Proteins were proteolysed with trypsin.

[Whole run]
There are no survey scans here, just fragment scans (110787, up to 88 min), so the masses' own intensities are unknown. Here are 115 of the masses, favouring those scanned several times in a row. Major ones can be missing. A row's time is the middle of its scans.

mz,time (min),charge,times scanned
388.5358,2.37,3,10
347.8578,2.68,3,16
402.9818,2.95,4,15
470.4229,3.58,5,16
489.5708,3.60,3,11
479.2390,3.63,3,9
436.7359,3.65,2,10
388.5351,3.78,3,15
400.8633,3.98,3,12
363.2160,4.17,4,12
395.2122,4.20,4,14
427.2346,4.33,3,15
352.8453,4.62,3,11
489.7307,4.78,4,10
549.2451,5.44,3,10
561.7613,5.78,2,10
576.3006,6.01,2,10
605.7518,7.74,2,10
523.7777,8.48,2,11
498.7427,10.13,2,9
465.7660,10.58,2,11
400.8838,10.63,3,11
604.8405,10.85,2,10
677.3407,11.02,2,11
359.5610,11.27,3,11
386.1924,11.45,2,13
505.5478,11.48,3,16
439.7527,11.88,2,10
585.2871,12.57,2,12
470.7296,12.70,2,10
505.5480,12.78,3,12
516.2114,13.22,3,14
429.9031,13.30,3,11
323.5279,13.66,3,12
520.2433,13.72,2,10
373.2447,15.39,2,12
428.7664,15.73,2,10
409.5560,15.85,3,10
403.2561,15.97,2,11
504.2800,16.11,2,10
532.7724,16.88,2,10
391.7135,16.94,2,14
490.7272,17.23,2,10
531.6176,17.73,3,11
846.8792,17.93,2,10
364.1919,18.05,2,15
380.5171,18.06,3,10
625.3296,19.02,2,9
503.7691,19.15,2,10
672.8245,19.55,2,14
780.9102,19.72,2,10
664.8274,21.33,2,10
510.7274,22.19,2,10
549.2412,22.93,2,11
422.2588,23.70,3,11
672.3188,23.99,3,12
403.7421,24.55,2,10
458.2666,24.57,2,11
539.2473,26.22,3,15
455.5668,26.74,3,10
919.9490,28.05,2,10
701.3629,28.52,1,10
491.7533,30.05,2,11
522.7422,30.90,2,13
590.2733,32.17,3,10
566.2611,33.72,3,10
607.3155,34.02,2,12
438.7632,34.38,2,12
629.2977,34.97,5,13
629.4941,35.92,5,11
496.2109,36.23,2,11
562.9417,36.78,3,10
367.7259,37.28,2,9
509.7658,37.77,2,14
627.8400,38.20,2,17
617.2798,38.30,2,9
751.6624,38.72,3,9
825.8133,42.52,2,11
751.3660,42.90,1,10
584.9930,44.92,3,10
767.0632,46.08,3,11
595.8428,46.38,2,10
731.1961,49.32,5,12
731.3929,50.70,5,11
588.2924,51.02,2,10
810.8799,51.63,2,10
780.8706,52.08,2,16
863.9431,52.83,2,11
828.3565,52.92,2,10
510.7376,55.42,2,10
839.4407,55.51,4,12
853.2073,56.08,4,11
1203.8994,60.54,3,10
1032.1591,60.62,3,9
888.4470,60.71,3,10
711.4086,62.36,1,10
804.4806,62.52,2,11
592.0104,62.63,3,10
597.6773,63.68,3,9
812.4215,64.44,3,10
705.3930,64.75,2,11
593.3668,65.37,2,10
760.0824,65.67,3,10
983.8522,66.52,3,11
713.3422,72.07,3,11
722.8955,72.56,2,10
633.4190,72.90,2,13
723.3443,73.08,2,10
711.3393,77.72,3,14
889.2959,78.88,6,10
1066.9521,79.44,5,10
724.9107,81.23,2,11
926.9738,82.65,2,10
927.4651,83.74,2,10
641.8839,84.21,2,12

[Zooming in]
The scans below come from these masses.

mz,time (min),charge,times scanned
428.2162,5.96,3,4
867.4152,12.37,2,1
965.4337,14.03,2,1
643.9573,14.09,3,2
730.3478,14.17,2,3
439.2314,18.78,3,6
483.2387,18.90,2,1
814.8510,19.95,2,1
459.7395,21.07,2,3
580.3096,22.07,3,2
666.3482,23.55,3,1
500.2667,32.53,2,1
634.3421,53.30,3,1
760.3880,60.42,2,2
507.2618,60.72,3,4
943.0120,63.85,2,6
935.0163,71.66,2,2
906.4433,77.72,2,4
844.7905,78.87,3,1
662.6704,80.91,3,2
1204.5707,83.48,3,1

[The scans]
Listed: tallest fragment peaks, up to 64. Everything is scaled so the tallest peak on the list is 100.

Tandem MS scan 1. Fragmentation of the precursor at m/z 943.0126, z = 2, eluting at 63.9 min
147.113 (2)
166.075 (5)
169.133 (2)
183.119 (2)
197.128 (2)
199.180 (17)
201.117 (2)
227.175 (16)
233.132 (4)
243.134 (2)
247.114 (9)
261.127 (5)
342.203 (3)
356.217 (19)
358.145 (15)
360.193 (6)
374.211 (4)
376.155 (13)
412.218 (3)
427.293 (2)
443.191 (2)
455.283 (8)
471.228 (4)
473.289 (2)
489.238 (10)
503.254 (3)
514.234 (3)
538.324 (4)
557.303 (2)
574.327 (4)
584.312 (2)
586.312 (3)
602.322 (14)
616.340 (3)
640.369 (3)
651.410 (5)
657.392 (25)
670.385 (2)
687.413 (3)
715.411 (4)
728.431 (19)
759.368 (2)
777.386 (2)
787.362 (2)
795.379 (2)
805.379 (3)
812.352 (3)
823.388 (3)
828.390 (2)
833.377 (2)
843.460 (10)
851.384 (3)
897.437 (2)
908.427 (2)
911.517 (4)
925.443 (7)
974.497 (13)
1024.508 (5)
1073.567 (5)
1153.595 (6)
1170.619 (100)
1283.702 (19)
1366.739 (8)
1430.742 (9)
Marked peaks: y1 +K 147.11, y6 657.39, y7 +A 728.43, y8 +D 843.46, y9 +M 974.50, y10 +V 1073.57, y11 +P 1170.62, y12 +L 1283.70, y13 +M[+15.9949] 1430.74, b2 +LI 227.18, b3 +E 356.22, b4 +V 455.28, b5 +M[+15.9949] 602.32, b6 +L 715.41, y6-NH3 640.37, y11-NH3 1153.60, y13-CH4SO 1366.74, b5-CH4SO 538.32, b5-H2O 584.31, b6-CH4SO 651.41, a2 199.18, a4 427.29, a5 574.33, a6 687.41, int PV-CO 169.13, int PV 197.13, int M[+15.9949]L-CO 233.13, int IE 243.13, int M[+15.9949]L 261.13, int IEV 342.20, int EVM[+15.9949]-H2O 358.15, int VM[+15.9949]L 360.19, int EVM[+15.9949] 376.16, int PSNL 412.22, int IEVM[+15.9949] 489.24, int PVMDA 514.23
Best candidate: LIEVM[+15.9949]LPVMDAPSNLVK - 99%

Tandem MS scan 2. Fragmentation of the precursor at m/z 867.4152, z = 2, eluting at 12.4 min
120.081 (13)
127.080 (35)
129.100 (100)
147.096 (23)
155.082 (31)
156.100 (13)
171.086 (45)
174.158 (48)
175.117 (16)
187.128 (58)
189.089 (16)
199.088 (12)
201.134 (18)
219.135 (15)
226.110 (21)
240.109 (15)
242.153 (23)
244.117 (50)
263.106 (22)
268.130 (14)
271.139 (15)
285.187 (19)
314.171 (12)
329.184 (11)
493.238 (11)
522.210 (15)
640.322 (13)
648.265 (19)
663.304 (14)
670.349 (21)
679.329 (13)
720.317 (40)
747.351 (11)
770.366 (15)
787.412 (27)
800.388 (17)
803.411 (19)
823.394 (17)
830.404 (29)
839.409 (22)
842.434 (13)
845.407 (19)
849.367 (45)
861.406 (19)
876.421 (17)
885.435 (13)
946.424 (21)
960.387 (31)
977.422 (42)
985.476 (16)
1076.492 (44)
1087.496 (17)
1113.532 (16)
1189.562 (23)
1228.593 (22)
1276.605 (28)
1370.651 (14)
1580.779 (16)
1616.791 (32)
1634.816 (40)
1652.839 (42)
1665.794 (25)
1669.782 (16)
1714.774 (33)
Marked peaks: y6 663.30, y7 +G 720.32, y8 +E 849.37, y9 +Q 977.42, y10 +V 1076.49, y11 +L 1189.56, y12 +S 1276.61, b3 +TIN 329.18, y9-NH3 960.39, b6-H2O 640.32
Best candidate: TINESLVQEGGSENEK - 99%

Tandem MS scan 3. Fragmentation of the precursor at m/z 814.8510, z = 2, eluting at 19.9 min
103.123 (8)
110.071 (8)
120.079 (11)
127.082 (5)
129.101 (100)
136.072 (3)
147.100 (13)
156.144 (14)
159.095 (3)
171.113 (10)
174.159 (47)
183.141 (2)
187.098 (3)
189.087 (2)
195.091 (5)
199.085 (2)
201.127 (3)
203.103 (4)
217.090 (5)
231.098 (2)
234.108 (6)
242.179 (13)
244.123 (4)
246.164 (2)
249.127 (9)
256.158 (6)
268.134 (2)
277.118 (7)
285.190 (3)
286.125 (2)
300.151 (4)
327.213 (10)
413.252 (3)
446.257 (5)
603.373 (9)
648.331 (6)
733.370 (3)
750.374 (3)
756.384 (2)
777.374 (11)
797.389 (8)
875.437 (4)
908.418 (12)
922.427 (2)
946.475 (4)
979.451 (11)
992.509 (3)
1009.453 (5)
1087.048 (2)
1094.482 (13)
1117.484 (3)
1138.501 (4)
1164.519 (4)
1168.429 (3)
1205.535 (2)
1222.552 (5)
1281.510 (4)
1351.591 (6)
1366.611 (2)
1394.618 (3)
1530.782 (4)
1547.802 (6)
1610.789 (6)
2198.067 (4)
Marked peaks: y6 648.33, y7 +E 777.37, y8 +M 908.42, y9 +A 979.45, y10 +D 1094.48, y11 +Q 1222.55, y12 +E 1351.59, b2 +FE 277.12, a2 249.13, F immonium 120.08
Best candidate: FEEQDAMESDSALR via the M+1 peak - 99%

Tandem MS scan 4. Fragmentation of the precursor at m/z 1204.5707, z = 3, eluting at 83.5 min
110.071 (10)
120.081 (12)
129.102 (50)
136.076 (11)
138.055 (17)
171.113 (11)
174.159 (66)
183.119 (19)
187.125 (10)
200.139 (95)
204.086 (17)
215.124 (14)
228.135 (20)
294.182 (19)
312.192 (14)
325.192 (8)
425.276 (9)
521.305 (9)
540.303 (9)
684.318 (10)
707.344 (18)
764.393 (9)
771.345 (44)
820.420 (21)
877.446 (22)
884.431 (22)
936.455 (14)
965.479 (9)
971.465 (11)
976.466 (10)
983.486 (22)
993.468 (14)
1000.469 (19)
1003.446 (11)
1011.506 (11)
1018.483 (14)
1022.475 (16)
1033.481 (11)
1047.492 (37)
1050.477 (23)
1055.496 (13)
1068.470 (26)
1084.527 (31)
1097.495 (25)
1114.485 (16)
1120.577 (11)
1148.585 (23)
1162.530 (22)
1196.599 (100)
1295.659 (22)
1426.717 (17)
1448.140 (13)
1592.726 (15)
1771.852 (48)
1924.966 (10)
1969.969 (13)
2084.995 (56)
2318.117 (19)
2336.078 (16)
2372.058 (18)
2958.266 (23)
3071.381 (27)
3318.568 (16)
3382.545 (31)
Marked peaks: y5 684.32, y6 +S 771.35, y7 +I 884.43, y8 +Y 1047.49, y9 +D 1162.53, y19 2372.06, y24 2958.27, y25 +I 3071.38, y26++ +L 1592.73, y28 +PT 3382.55, b2 +NL 228.14, b3 +P 325.19, y6-CH4SO 707.34, y28-CH4SO 3318.57, b5-H2O 521.31, a2 200.14, int LPT-H2O 294.18, int LPT 312.19, int LPTL 425.28, int PTLID 540.30, H immonium 110.07, F immonium 120.08, Y immonium 136.08
Best candidate: NLPTLIDQLTEHPELSTDDEWDYISSM[+15.9949]FQR via the M+2 peak - 90%

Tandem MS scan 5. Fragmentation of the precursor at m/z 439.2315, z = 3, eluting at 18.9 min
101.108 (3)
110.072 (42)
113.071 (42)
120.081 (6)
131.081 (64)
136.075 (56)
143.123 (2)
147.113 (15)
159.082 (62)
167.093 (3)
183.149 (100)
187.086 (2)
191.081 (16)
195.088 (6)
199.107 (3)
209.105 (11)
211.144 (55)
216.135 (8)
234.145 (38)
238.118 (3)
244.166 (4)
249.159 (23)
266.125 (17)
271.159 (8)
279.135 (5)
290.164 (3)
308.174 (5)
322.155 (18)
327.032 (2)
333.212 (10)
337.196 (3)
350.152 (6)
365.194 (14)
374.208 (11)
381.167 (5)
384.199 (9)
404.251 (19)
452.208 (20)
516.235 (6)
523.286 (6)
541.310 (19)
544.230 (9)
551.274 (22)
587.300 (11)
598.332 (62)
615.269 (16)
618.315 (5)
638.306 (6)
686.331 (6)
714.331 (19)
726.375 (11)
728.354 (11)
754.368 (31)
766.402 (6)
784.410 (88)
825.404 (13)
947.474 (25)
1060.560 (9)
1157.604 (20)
Marked peaks: y1 +K 147.11, y2 +S 234.15, y3 +V 333.21, y4 +A 404.25, y5 +H 541.31, y5++ 271.16, y6 +G 598.33, y7 +W 784.41, y8 +Y 947.47, y9 +L 1060.56, y10 +P 1157.60, y2-H2O 216.14, y7-H2O 766.40, y7-NH3++ 384.20, b3-H2O 238.12, a2 131.08, int GH-CO 167.09, int PL-CO 183.15, int GH 195.09, int TP 199.11, int HA 209.11, int PL 211.14, int GHA 266.13, int HAV 308.17, int YW-CO 322.16, int YW 350.15, int GHAV 365.19, int PLY 374.21, int WGH 381.17, int WGHA 452.21, int YWGH 544.23, int PLYWGH 754.37, K immonium 101.11, H immonium 110.07, Y immonium 136.08
Best candidate: GTPLYWGHAVSK - 99%

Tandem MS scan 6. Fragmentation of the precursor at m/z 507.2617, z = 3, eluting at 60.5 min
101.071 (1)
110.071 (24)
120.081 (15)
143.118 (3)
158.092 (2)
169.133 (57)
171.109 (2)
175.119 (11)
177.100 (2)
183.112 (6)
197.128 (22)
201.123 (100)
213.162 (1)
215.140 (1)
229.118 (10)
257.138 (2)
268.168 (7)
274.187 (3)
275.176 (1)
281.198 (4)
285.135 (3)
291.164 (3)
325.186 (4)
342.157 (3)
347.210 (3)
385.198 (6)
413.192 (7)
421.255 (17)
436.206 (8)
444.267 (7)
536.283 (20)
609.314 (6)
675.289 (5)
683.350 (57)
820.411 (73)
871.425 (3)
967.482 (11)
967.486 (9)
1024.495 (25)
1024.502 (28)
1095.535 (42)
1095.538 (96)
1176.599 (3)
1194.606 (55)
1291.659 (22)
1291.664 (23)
Marked peaks: y1 +R 175.12, y2 +V 274.19, y3 +F 421.26, y4 +D 536.28, y5 +F 683.35, y6 +H 820.41, y7 +F 967.48, y8 +G 1024.50, y9 +A 1095.54, y10 +V 1194.61, y11 +P 1291.66, b2 +DL 229.12, y1-NH3 158.09, y10-H2O 1176.60, a2 201.12, int PV-CO 169.13, int PV 197.13, int FH-CO 257.14, int PVA 268.17, int FH 285.14, int PVAG 325.19, int GFH 342.16, int AGFH 413.19, int PVAGFH 609.31, H immonium 110.07, F immonium 120.08
Best candidate: DLPVAGFHFDFVR - 99%

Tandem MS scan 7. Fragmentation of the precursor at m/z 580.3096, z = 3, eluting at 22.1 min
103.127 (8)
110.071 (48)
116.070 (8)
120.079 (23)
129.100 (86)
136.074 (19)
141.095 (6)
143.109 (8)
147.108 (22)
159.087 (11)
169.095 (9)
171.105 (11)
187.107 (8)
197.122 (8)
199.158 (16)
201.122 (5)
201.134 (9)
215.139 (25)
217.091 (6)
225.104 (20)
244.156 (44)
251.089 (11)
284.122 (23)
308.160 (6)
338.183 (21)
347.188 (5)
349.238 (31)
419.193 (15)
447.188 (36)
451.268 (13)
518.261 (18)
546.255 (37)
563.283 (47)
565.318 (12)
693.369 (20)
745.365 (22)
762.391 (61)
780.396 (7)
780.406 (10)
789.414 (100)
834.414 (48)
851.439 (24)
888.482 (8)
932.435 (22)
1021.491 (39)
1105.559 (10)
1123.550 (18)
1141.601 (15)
Marked peaks: y7 789.41, y8 +V 888.48, b3 +SHI 338.18, b4 +I 451.27, b6 +NQ 693.37, b6++ 347.19, b7 +S 780.40, b8 +A 851.44, b7-H2O 762.39, b8-NH3 834.41, int PAD 284.12, int PADY 447.19, int PADYV 546.26, H immonium 110.07, Y immonium 136.07
Best candidate: SHIINQSAVPADYVPK - 90%

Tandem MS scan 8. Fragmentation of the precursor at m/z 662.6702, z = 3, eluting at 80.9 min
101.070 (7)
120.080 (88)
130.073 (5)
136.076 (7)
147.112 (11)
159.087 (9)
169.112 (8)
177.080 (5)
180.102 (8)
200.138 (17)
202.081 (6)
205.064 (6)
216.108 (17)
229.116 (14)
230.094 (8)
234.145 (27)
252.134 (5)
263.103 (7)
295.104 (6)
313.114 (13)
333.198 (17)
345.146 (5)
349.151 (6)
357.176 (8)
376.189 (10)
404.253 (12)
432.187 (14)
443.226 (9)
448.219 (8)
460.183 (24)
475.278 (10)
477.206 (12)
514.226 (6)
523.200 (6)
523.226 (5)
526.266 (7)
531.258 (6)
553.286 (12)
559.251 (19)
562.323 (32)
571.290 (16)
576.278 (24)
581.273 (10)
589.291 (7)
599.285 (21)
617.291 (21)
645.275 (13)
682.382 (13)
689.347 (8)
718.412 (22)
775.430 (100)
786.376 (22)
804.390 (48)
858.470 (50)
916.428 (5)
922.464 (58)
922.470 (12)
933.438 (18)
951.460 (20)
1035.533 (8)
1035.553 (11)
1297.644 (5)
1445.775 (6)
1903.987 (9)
Marked peaks: y1 +K 147.11, y2 +S 234.15, y4 +AV 404.25, y6 +SA 562.32, y8 +GV 718.41, y9 +G 775.43, y10 +M[+15.9949] 922.46, y11 +L 1035.55, y13 +DF 1297.64, b4 477.21, b5 +V 576.28, b7 +ID 804.39, b8 +F 951.46, y10-CH4SO 858.47, b3-NH3 313.11, b4-NH3 460.18, b5-NH3 559.25, b7-H2O 786.38, b8-H2O 933.44, a1 101.07, int SN 202.08, int M[+15.9949]G 205.06, int DF 263.10, int SNF 349.15, int IDF 376.19, int SNFV 448.22, int DFLM[+15.9949] 523.23, F immonium 120.08
Best candidate: QSNFVIDFLM[+15.9949]GGVSAAVSK - 99%

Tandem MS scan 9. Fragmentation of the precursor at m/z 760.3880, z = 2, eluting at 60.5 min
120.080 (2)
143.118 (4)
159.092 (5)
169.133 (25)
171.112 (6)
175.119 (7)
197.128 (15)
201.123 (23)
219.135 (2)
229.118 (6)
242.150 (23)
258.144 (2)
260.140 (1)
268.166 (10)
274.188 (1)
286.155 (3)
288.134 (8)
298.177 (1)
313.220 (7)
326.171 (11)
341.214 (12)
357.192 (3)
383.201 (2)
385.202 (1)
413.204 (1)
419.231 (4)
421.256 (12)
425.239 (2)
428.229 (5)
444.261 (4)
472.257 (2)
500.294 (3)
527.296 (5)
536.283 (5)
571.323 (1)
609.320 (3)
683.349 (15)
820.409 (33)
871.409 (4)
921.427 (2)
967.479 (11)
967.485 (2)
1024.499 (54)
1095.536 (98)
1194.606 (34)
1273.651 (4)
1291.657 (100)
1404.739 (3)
Same neutral mass as scan 6, in a different charge state and at about the same time. Recurring here: that scan's y4, y5, y6, y7, y8, y9, y10 and y11.
Marked peaks: y1 +R 175.12, y2 +V 274.19, y3 +F 421.26, y4 +D 536.28, y5 +F 683.35, y6 +H 820.41, y7 +F 967.48, y8 +G 1024.50, y9 +A 1095.54, y10 +V 1194.61, y11 +P 1291.66, y12 +L 1404.74, b2 +DL 229.12, b3 +P 326.17, b4 +V 425.24, y11-H2O 1273.65, a2 201.12, a3 298.18, int VA-CO 143.12, int PV-CO 169.13, int VA 171.11, int PV 197.13, int PVA 268.17, int PVAGF 472.26, F immonium 120.08
Best candidate: DLPVAGFHFDFVR - 99%

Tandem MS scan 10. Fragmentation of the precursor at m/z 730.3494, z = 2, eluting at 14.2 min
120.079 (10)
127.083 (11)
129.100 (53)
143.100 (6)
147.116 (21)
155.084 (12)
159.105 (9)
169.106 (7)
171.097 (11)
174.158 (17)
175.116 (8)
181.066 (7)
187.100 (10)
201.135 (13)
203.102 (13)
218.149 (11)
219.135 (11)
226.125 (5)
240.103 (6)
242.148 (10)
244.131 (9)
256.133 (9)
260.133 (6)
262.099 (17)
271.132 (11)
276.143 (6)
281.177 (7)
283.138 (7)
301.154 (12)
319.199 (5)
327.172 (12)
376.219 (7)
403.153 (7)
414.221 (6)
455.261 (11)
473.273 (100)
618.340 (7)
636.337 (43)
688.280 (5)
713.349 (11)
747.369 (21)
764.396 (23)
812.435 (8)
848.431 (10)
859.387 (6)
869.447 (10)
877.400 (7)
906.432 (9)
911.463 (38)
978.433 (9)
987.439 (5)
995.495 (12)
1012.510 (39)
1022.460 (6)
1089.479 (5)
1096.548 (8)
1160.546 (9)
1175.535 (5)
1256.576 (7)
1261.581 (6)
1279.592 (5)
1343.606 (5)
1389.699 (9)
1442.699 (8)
Marked peaks: y1 +K 147.12, y2 +A 218.15, y3 +T 319.20, y4 +G 376.22, y5 +P 473.27, y6 +Y 636.34, y7 +Q 764.40, y8 +F 911.46, y9 +T 1012.51, b3 +VSN 301.15, b8 987.44, y5-H2O 455.26, y7-NH3 747.37, y9-NH3 995.50, y11-NH3 1256.58, y12-NH3 1343.61, b3-H2O 283.14, F immonium 120.08
Best candidate: VSNM[+15.9949]TFQYPGTAK - 99%

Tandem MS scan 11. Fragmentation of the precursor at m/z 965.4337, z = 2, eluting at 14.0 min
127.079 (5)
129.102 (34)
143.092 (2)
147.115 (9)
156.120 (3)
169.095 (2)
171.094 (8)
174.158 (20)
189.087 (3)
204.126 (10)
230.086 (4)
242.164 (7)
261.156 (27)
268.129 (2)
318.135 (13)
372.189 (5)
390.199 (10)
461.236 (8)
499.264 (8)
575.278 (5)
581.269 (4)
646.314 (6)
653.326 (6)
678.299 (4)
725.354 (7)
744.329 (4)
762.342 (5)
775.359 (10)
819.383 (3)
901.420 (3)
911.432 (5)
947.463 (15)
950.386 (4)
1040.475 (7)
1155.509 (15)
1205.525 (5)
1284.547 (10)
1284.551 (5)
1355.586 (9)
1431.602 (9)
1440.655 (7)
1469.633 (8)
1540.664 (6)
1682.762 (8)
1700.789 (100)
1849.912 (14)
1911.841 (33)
Marked peaks: y1 +K 147.12, y3 +GG 261.16, y4 +E 390.20, y5 +A 461.24, y6 +N 575.28, y7 +A 646.31, y8 +E 775.36, y13 1431.60, y15 +IR 1700.79, b4 499.26, b6 +PE 725.35, b7 +W 911.43, b8 +E 1040.48, b9 +D 1155.51, b10 +E 1284.55, b11 +A 1355.59, b11++ 678.30, b12 +N 1469.63, b13 +A 1540.66, y1-H2O 129.10, y4-H2O 372.19, y15-H2O 1682.76
Best candidate: NDIRPEWEDEANAEGGK - 99%

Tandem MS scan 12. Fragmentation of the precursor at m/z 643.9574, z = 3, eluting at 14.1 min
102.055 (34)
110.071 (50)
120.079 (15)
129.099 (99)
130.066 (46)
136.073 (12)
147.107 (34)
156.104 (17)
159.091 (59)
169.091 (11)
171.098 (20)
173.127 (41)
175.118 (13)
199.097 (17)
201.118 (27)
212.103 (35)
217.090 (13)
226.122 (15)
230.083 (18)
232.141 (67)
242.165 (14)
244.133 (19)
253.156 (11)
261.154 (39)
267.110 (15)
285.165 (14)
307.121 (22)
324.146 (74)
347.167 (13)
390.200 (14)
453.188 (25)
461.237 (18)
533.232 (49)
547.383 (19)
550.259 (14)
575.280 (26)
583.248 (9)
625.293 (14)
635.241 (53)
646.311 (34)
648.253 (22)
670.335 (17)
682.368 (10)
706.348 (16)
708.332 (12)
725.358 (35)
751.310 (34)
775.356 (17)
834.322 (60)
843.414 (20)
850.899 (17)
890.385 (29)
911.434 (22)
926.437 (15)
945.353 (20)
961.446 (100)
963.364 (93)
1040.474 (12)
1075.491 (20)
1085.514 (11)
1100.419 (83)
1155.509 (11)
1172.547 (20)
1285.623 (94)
Same neutral mass as scan 11, at another charge and at about the same time. Recurring here: that scan's b8, b9, y3, y4, y5, y6, y7 and y8.
Marked peaks: y3 +GGK 261.15, y4 +E 390.20, y5 +A 461.24, y6 +N 575.28, y7 +A 646.31, y8 +E 775.36, y9 +D 890.39, y15++ 850.90, b6 725.36, b7 +W 911.43, b8 +E 1040.47, b9 +D 1155.51, y3-NH3 244.13, b6-NH3 708.33, E immonium 102.06, W immonium 159.09
Best candidate: NDIRPEWEDEANAEGGK - 99%

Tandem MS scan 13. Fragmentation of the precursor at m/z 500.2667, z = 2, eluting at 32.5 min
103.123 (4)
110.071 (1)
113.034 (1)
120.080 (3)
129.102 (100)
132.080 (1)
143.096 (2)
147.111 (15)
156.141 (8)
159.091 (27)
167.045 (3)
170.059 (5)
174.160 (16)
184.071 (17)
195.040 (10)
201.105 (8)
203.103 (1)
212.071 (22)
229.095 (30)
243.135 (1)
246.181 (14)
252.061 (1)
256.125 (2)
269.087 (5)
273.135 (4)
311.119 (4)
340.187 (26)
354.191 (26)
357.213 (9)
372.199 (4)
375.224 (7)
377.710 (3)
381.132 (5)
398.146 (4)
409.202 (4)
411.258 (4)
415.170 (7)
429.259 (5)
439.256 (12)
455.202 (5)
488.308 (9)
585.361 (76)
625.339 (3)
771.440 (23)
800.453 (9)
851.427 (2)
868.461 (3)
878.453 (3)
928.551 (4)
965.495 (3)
Marked peaks: y1 +K 147.11, y2 +V 246.18, y3 +E 375.22, y4 +L 488.31, y5 +P 585.36, y6 +W 771.44, b2 +NN 229.10, b3 +W 415.17, y1-H2O 129.10, y3-H2O 357.21, y6-NH3++ 377.71, y7-NH3 868.46, b3-NH3 398.15, int LE 243.14, int PLE 340.19, int PLEV 439.26, W immonium 159.09
Best candidate: NNWPLEVK - 99%

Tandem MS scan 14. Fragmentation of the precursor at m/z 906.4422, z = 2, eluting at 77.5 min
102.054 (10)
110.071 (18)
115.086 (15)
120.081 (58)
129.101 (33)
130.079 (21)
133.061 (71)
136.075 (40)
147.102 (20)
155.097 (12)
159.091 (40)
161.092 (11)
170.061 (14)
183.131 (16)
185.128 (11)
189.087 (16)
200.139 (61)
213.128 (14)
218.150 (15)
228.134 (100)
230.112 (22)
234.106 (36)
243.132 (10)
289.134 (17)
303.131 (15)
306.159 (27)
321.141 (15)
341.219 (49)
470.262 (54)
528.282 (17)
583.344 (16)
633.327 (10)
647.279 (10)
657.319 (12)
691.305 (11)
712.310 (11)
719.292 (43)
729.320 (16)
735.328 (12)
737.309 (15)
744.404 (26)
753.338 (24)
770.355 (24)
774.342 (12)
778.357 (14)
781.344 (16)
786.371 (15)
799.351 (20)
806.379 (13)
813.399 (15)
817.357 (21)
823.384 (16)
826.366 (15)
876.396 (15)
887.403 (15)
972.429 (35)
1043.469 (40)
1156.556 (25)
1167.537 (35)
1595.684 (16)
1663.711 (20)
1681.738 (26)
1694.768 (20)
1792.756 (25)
Marked peaks: y1 +N 133.06, y2 +T 234.11, y3 +S 321.14, y6 +NVV 633.33, b2 +NI 228.13, b3 +I 341.22, b4 +E 470.26, b5 +L 583.34, y3-H2O 303.13, y8-H2O 786.37, a2 200.14, E immonium 102.05, F immonium 120.08, Y immonium 136.08
Best candidate: NIIELYFDNGNVVSTN - 99%

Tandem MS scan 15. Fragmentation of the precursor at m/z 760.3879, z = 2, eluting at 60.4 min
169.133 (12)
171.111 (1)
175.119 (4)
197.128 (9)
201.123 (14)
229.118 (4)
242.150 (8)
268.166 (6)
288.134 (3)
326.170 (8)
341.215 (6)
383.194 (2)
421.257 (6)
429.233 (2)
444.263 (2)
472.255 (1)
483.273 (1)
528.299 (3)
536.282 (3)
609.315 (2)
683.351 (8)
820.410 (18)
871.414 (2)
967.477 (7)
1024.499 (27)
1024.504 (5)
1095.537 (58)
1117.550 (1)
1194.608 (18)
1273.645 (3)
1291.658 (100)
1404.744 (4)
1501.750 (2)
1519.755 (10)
Same precursor as scan 9 and at about the same time. Recurring here: that scan's y5, y6, y7, y8, y9, y10, y11 and y12.
Marked peaks: y1 +R 175.12, y3 +FV 421.26, y4 +D 536.28, y5 +F 683.35, y6 +H 820.41, y7 +F 967.48, y8 +G 1024.50, y9 +A 1095.54, y10 +V 1194.61, y11 +P 1291.66, y12 +L 1404.74, b2 +DL 229.12, b3 +P 326.17, y11-H2O 1273.65, a2 201.12, int PV-CO 169.13, int VA 171.11, int PV 197.13, int PVA 268.17, int PVAGF 472.26, int PVAGFH 609.32
Best candidate: DLPVAGFHFDFVR - 99%

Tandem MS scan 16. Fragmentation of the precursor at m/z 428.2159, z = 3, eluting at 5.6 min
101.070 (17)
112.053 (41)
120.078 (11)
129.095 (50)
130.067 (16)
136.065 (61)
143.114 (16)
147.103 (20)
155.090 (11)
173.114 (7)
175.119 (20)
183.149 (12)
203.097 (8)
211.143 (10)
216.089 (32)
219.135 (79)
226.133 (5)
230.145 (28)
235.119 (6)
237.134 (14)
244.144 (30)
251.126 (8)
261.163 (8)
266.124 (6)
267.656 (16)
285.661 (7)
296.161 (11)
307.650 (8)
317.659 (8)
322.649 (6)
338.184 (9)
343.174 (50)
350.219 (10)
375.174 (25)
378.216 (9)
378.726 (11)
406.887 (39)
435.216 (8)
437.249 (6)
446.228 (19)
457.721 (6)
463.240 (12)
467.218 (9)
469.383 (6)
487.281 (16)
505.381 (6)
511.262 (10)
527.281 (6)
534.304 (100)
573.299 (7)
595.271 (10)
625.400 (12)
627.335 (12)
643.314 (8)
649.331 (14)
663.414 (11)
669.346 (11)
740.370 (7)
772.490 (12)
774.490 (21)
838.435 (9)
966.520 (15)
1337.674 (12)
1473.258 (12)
Marked peaks: y1 +R 175.12, y2 +Y 338.18, y3 +V 437.25, y4 +P 534.30, y4++ 267.66, y5 +D 649.33, y7++ +HM[+15.9949] 467.22, y9++ +VL 573.30, b2 +HV 237.13, b3 +L 350.22, b4 +H 487.28, b4++ 244.14, b5++ +M[+15.9949] 317.66, b6++ +D 375.17, y7-CH4SO++ 435.22, p-CH4SO+++ 406.89
Best candidate: HVLHM[+15.9949]DPVYR - 99%

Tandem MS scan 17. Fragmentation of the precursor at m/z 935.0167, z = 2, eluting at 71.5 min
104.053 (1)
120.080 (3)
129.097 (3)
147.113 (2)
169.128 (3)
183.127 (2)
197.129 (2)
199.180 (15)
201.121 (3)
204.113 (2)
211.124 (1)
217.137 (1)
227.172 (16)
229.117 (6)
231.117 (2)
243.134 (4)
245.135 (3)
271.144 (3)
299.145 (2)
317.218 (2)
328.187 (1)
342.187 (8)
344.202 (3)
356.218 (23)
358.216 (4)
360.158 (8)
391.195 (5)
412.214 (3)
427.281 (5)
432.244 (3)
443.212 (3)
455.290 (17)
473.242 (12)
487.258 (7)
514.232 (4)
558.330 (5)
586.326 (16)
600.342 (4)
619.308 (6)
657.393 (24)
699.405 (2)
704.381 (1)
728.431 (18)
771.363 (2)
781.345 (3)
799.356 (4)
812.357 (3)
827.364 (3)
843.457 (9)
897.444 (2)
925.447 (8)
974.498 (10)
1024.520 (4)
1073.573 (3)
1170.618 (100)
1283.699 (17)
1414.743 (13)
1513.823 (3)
Against scan 1, the neutral mass is about 15.99 Da lighter. The peaks in common include that scan's y1, y6, y7, y8, y9, y10, y11 and y12. Shifted by that mass: scan 1's b5 to 586.33, b6 to 699.41, y13 to 1414.74.
Marked peaks: y1 +K 147.11, y6 657.39, y7 +A 728.43, y8 +D 843.46, y9 +M 974.50, y10 +V 1073.57, y11 +P 1170.62, y12 +L 1283.70, y13 +M 1414.74, y14 +V 1513.82, b2 +LI 227.17, b3 +E 356.22, b4 +V 455.29, b5 +M 586.33, b6 +L 699.41, a2 199.18, a5 558.33, int PV 197.13, int EV 229.12, int VM 231.12, int IE 243.13, int MLP 342.19, int VML 344.20, int EVM 360.16, int IEVM 473.24, int PVMDA 514.23, M immonium 104.05
Best candidate: LIEVMLPVMDAPSNLVK - 99%

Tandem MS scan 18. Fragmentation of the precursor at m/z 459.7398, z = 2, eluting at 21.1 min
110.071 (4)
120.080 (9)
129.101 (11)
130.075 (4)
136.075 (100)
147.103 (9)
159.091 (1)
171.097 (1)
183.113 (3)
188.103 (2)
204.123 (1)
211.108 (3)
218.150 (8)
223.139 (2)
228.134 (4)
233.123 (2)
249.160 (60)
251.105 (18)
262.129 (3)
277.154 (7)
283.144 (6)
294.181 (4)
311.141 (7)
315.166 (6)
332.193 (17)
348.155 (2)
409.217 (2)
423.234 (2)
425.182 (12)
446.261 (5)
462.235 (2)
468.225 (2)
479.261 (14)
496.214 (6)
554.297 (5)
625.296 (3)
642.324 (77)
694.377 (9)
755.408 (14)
Marked peaks: y2 +AK 218.15, y3 +N 332.19, y4 +F 479.26, y5 +Y 642.32, y6 +I 755.41, b2 +YI 277.15, y1-H2O 129.10, y3-NH3 315.17, y4-NH3 462.24, y5-NH3 625.30, a2 249.16, int YF-CO 283.14, int YF 311.14, int YFN 425.18, F immonium 120.08, Y immonium 136.08
Best candidate: YIYFNAK - 99%

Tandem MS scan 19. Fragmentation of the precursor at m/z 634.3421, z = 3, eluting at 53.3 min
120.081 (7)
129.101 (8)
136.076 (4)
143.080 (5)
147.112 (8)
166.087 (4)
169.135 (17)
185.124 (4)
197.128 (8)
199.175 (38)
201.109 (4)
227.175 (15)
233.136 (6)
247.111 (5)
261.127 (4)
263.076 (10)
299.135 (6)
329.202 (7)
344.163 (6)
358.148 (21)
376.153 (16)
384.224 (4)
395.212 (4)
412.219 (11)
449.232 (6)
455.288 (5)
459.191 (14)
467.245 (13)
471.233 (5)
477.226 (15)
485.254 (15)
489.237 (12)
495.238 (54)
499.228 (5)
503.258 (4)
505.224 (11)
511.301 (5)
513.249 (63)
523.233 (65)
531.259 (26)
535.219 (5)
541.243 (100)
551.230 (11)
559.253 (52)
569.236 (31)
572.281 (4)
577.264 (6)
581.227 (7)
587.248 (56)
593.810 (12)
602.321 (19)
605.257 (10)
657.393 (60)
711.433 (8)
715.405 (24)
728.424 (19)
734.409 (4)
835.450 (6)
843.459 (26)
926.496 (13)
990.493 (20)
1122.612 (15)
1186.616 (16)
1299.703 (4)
Against scan 1, this peptide measures about 15.99 Da heavier. Shared peaks include scan 1's b2, b4, b5, b6, y1, y6, y7 and y8. Moved by the same mass: scan 1's y9 to 990.49, y11 to 1186.62, y12 to 1299.70.
Marked peaks: y1 +K 147.11, y6 657.39, y6++ 329.20, y7 +A 728.42, y8 +D 843.46, y9 +M[+15.9949] 990.49, y11 +PV 1186.62, y11++ 593.81, y12 +L 1299.70, b2 +LI 227.18, b4 +EV 455.29, b5 +M[+15.9949] 602.32, b6 +L 715.41, y1-H2O 129.10, y9-CH4SO 926.50, y11-CH4SO 1122.61, int PSN 299.14, int PVM[+15.9949] 344.16, int EVM[+15.9949] 376.15, int PSNL 412.22, int PVM[+15.9949]D 459.19, int IEVM[+15.9949] 489.24
Best candidate: LIEVM[+15.9949]LPVM[+15.9949]DAPSNLVK - 99%

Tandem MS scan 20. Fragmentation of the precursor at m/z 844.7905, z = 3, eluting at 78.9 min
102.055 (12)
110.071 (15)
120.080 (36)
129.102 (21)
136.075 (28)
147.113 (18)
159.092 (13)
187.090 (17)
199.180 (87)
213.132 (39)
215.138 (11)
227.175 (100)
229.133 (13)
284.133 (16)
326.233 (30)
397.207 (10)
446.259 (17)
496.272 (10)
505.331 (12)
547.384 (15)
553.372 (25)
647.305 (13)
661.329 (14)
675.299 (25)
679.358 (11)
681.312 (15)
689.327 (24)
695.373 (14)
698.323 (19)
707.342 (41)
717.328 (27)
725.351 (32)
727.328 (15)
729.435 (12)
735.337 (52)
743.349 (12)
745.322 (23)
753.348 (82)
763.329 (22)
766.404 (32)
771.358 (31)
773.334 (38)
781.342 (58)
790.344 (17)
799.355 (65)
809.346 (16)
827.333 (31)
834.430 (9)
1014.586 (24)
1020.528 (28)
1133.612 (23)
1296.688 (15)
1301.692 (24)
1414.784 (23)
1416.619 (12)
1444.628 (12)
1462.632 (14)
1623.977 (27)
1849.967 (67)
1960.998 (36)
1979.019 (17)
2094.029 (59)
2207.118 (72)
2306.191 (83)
Marked peaks: y1 +K 147.11, y4 +DAL 446.26, y10 1014.59, y13 +DTA 1301.69, y14 +L 1414.78, y18 1849.97, y19 +E 1979.02, y20 +D 2094.03, y21 +L 2207.12, y22 +V 2306.19, b2 +IL 227.18, y1-H2O 129.10, y19-H2O 1961.00, a2 199.18, E immonium 102.06, H immonium 110.07
Best candidate: ILVLDEPSNHLDTAGLDALVDALK - 90%

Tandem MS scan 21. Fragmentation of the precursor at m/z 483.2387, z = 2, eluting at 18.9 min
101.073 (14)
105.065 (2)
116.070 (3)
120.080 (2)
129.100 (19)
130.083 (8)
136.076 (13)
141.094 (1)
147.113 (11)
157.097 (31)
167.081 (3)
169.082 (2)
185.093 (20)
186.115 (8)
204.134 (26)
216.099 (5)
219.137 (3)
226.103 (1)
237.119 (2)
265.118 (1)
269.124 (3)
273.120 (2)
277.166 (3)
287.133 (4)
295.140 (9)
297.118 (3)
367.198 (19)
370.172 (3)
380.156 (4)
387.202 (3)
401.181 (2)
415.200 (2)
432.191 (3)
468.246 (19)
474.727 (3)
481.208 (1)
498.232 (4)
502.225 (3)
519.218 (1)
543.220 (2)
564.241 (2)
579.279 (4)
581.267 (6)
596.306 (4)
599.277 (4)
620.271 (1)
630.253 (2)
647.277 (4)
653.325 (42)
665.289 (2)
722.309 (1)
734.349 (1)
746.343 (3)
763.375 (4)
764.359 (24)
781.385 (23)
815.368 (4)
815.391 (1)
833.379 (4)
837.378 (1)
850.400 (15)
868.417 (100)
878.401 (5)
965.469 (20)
Marked peaks: y1 +K 147.11, y2 +G 204.13, y3 +Y 367.20, y4 +T 468.25, y5 +Q 596.31, y6 +G 653.33, y7 +Q 781.39, y8 +S 868.42, b2 +PS 185.09, b4 +QG 370.17, b5 +Q 498.23, b6 +T 599.28, y5-NH3 579.28, y7-H2O 763.38, y7-NH3 764.36, y8-H2O 850.40, b2-H2O 167.08, b3-H2O 295.14, b5-NH3 481.21, b6-H2O 581.27, a2 157.10, p-NH3++ 474.73, p 965.47, int SQ 216.10, int TY 265.12, int GQT-H2O 269.12, int SQG 273.12, int GQT 287.13, int SQGQ 401.18, Y immonium 136.08
Best candidate: PSQGQTYGK - 99%

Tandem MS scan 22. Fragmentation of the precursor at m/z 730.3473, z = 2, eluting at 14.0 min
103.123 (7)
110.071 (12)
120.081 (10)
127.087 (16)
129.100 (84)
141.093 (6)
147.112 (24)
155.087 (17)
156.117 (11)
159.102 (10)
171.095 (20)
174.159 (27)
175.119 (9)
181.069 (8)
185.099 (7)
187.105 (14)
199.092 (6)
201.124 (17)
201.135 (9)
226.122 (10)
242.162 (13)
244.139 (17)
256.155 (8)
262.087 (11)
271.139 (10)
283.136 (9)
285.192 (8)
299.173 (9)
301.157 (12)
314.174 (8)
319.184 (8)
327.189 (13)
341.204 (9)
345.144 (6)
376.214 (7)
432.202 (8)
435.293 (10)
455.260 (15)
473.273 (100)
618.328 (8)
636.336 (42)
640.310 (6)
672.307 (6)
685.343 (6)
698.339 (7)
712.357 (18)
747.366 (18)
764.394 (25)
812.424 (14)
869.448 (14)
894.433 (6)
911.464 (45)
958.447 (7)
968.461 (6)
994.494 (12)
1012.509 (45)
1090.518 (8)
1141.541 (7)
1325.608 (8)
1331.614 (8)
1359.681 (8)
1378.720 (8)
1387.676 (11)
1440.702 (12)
Same precursor as scan 10 and at about the same time. The peaks in common include that scan's y1, y4, y5, y6, y7, y8 and y9.
Marked peaks: y1 +K 147.11, y4 +GTA 376.21, y5 +P 473.27, y6 +Y 636.34, y7 +Q 764.39, y8 +F 911.46, y9 +T 1012.51, b2 +VS 187.11, y2-NH3 201.12, y5-H2O 455.26, y6-H2O 618.33, y7-NH3 747.37, y8-NH3 894.43, y9-H2O 994.49, y10-H2O 1141.54, y12-NH3++ 672.31, b3-H2O 283.14, int NM[+15.9949] 262.09, F immonium 120.08
Best candidate: VSNM[+15.9949]TFQYPGTAK - 99%

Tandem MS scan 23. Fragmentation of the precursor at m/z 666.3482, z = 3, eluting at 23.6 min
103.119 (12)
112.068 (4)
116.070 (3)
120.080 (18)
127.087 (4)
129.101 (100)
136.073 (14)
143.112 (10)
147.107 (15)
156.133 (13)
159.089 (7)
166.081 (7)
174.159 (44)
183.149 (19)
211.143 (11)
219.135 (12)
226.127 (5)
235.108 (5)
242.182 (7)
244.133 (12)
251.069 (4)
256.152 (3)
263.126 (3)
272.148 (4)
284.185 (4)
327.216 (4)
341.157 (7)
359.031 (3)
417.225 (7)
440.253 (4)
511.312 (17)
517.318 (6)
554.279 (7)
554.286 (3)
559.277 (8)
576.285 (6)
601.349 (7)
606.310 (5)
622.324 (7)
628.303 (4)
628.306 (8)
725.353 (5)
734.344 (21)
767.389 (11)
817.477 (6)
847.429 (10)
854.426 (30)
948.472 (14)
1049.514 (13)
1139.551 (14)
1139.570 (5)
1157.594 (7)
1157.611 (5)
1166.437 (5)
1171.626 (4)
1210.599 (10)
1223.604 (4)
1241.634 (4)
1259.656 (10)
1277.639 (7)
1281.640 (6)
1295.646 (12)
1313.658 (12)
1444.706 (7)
Marked peaks: y4 417.23, y5 +H 554.28, y8 +GGV 767.39, y9 +S 854.43, y12 +GEV 1139.55, y13 +A 1210.60, y14 +A 1281.64, y15 +Y 1444.71, b2 +PL 211.14, b5 +ATG 440.25, a2 183.15, int VSG 244.13, Y immonium 136.07
Best candidate: PLATGIYAAGEVSGGVHGANR - 95%; or PIATGIYAAGEVSGGVHGANR - 5%

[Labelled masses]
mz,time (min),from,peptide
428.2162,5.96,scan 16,HVLHM[+15.9949]DPVYR
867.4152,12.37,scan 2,TINESLVQEGGSENEK
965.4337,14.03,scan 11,NDIRPEWEDEANAEGGK
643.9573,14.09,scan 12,NDIRPEWEDEANAEGGK
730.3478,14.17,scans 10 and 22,VSNM[+15.9949]TFQYPGTAK
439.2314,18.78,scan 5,GTPLYWGHAVSK
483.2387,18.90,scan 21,PSQGQTYGK
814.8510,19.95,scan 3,FEEQDAMESDSALR via the M+1 peak
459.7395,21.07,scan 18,YIYFNAK
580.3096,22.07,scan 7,SHIINQSAVPADYVPK
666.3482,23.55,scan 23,PLATGIYAAGEVSGGVHGANR
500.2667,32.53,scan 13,NNWPLEVK
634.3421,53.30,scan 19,LIEVM[+15.9949]LPVM[+15.9949]DAPSNLVK
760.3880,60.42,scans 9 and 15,DLPVAGFHFDFVR
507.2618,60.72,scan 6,DLPVAGFHFDFVR
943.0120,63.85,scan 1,LIEVM[+15.9949]LPVMDAPSNLVK
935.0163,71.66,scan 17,LIEVMLPVMDAPSNLVK
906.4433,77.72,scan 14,NIIELYFDNGNVVSTN
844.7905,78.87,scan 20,ILVLDEPSNHLDTAGLDALVDALK
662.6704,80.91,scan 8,QSNFVIDFLM[+15.9949]GGVSAAVSK
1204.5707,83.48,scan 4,NLPTLIDQLTEHPELSTDDEWDYISSM[+15.9949]FQR via the M+2 peak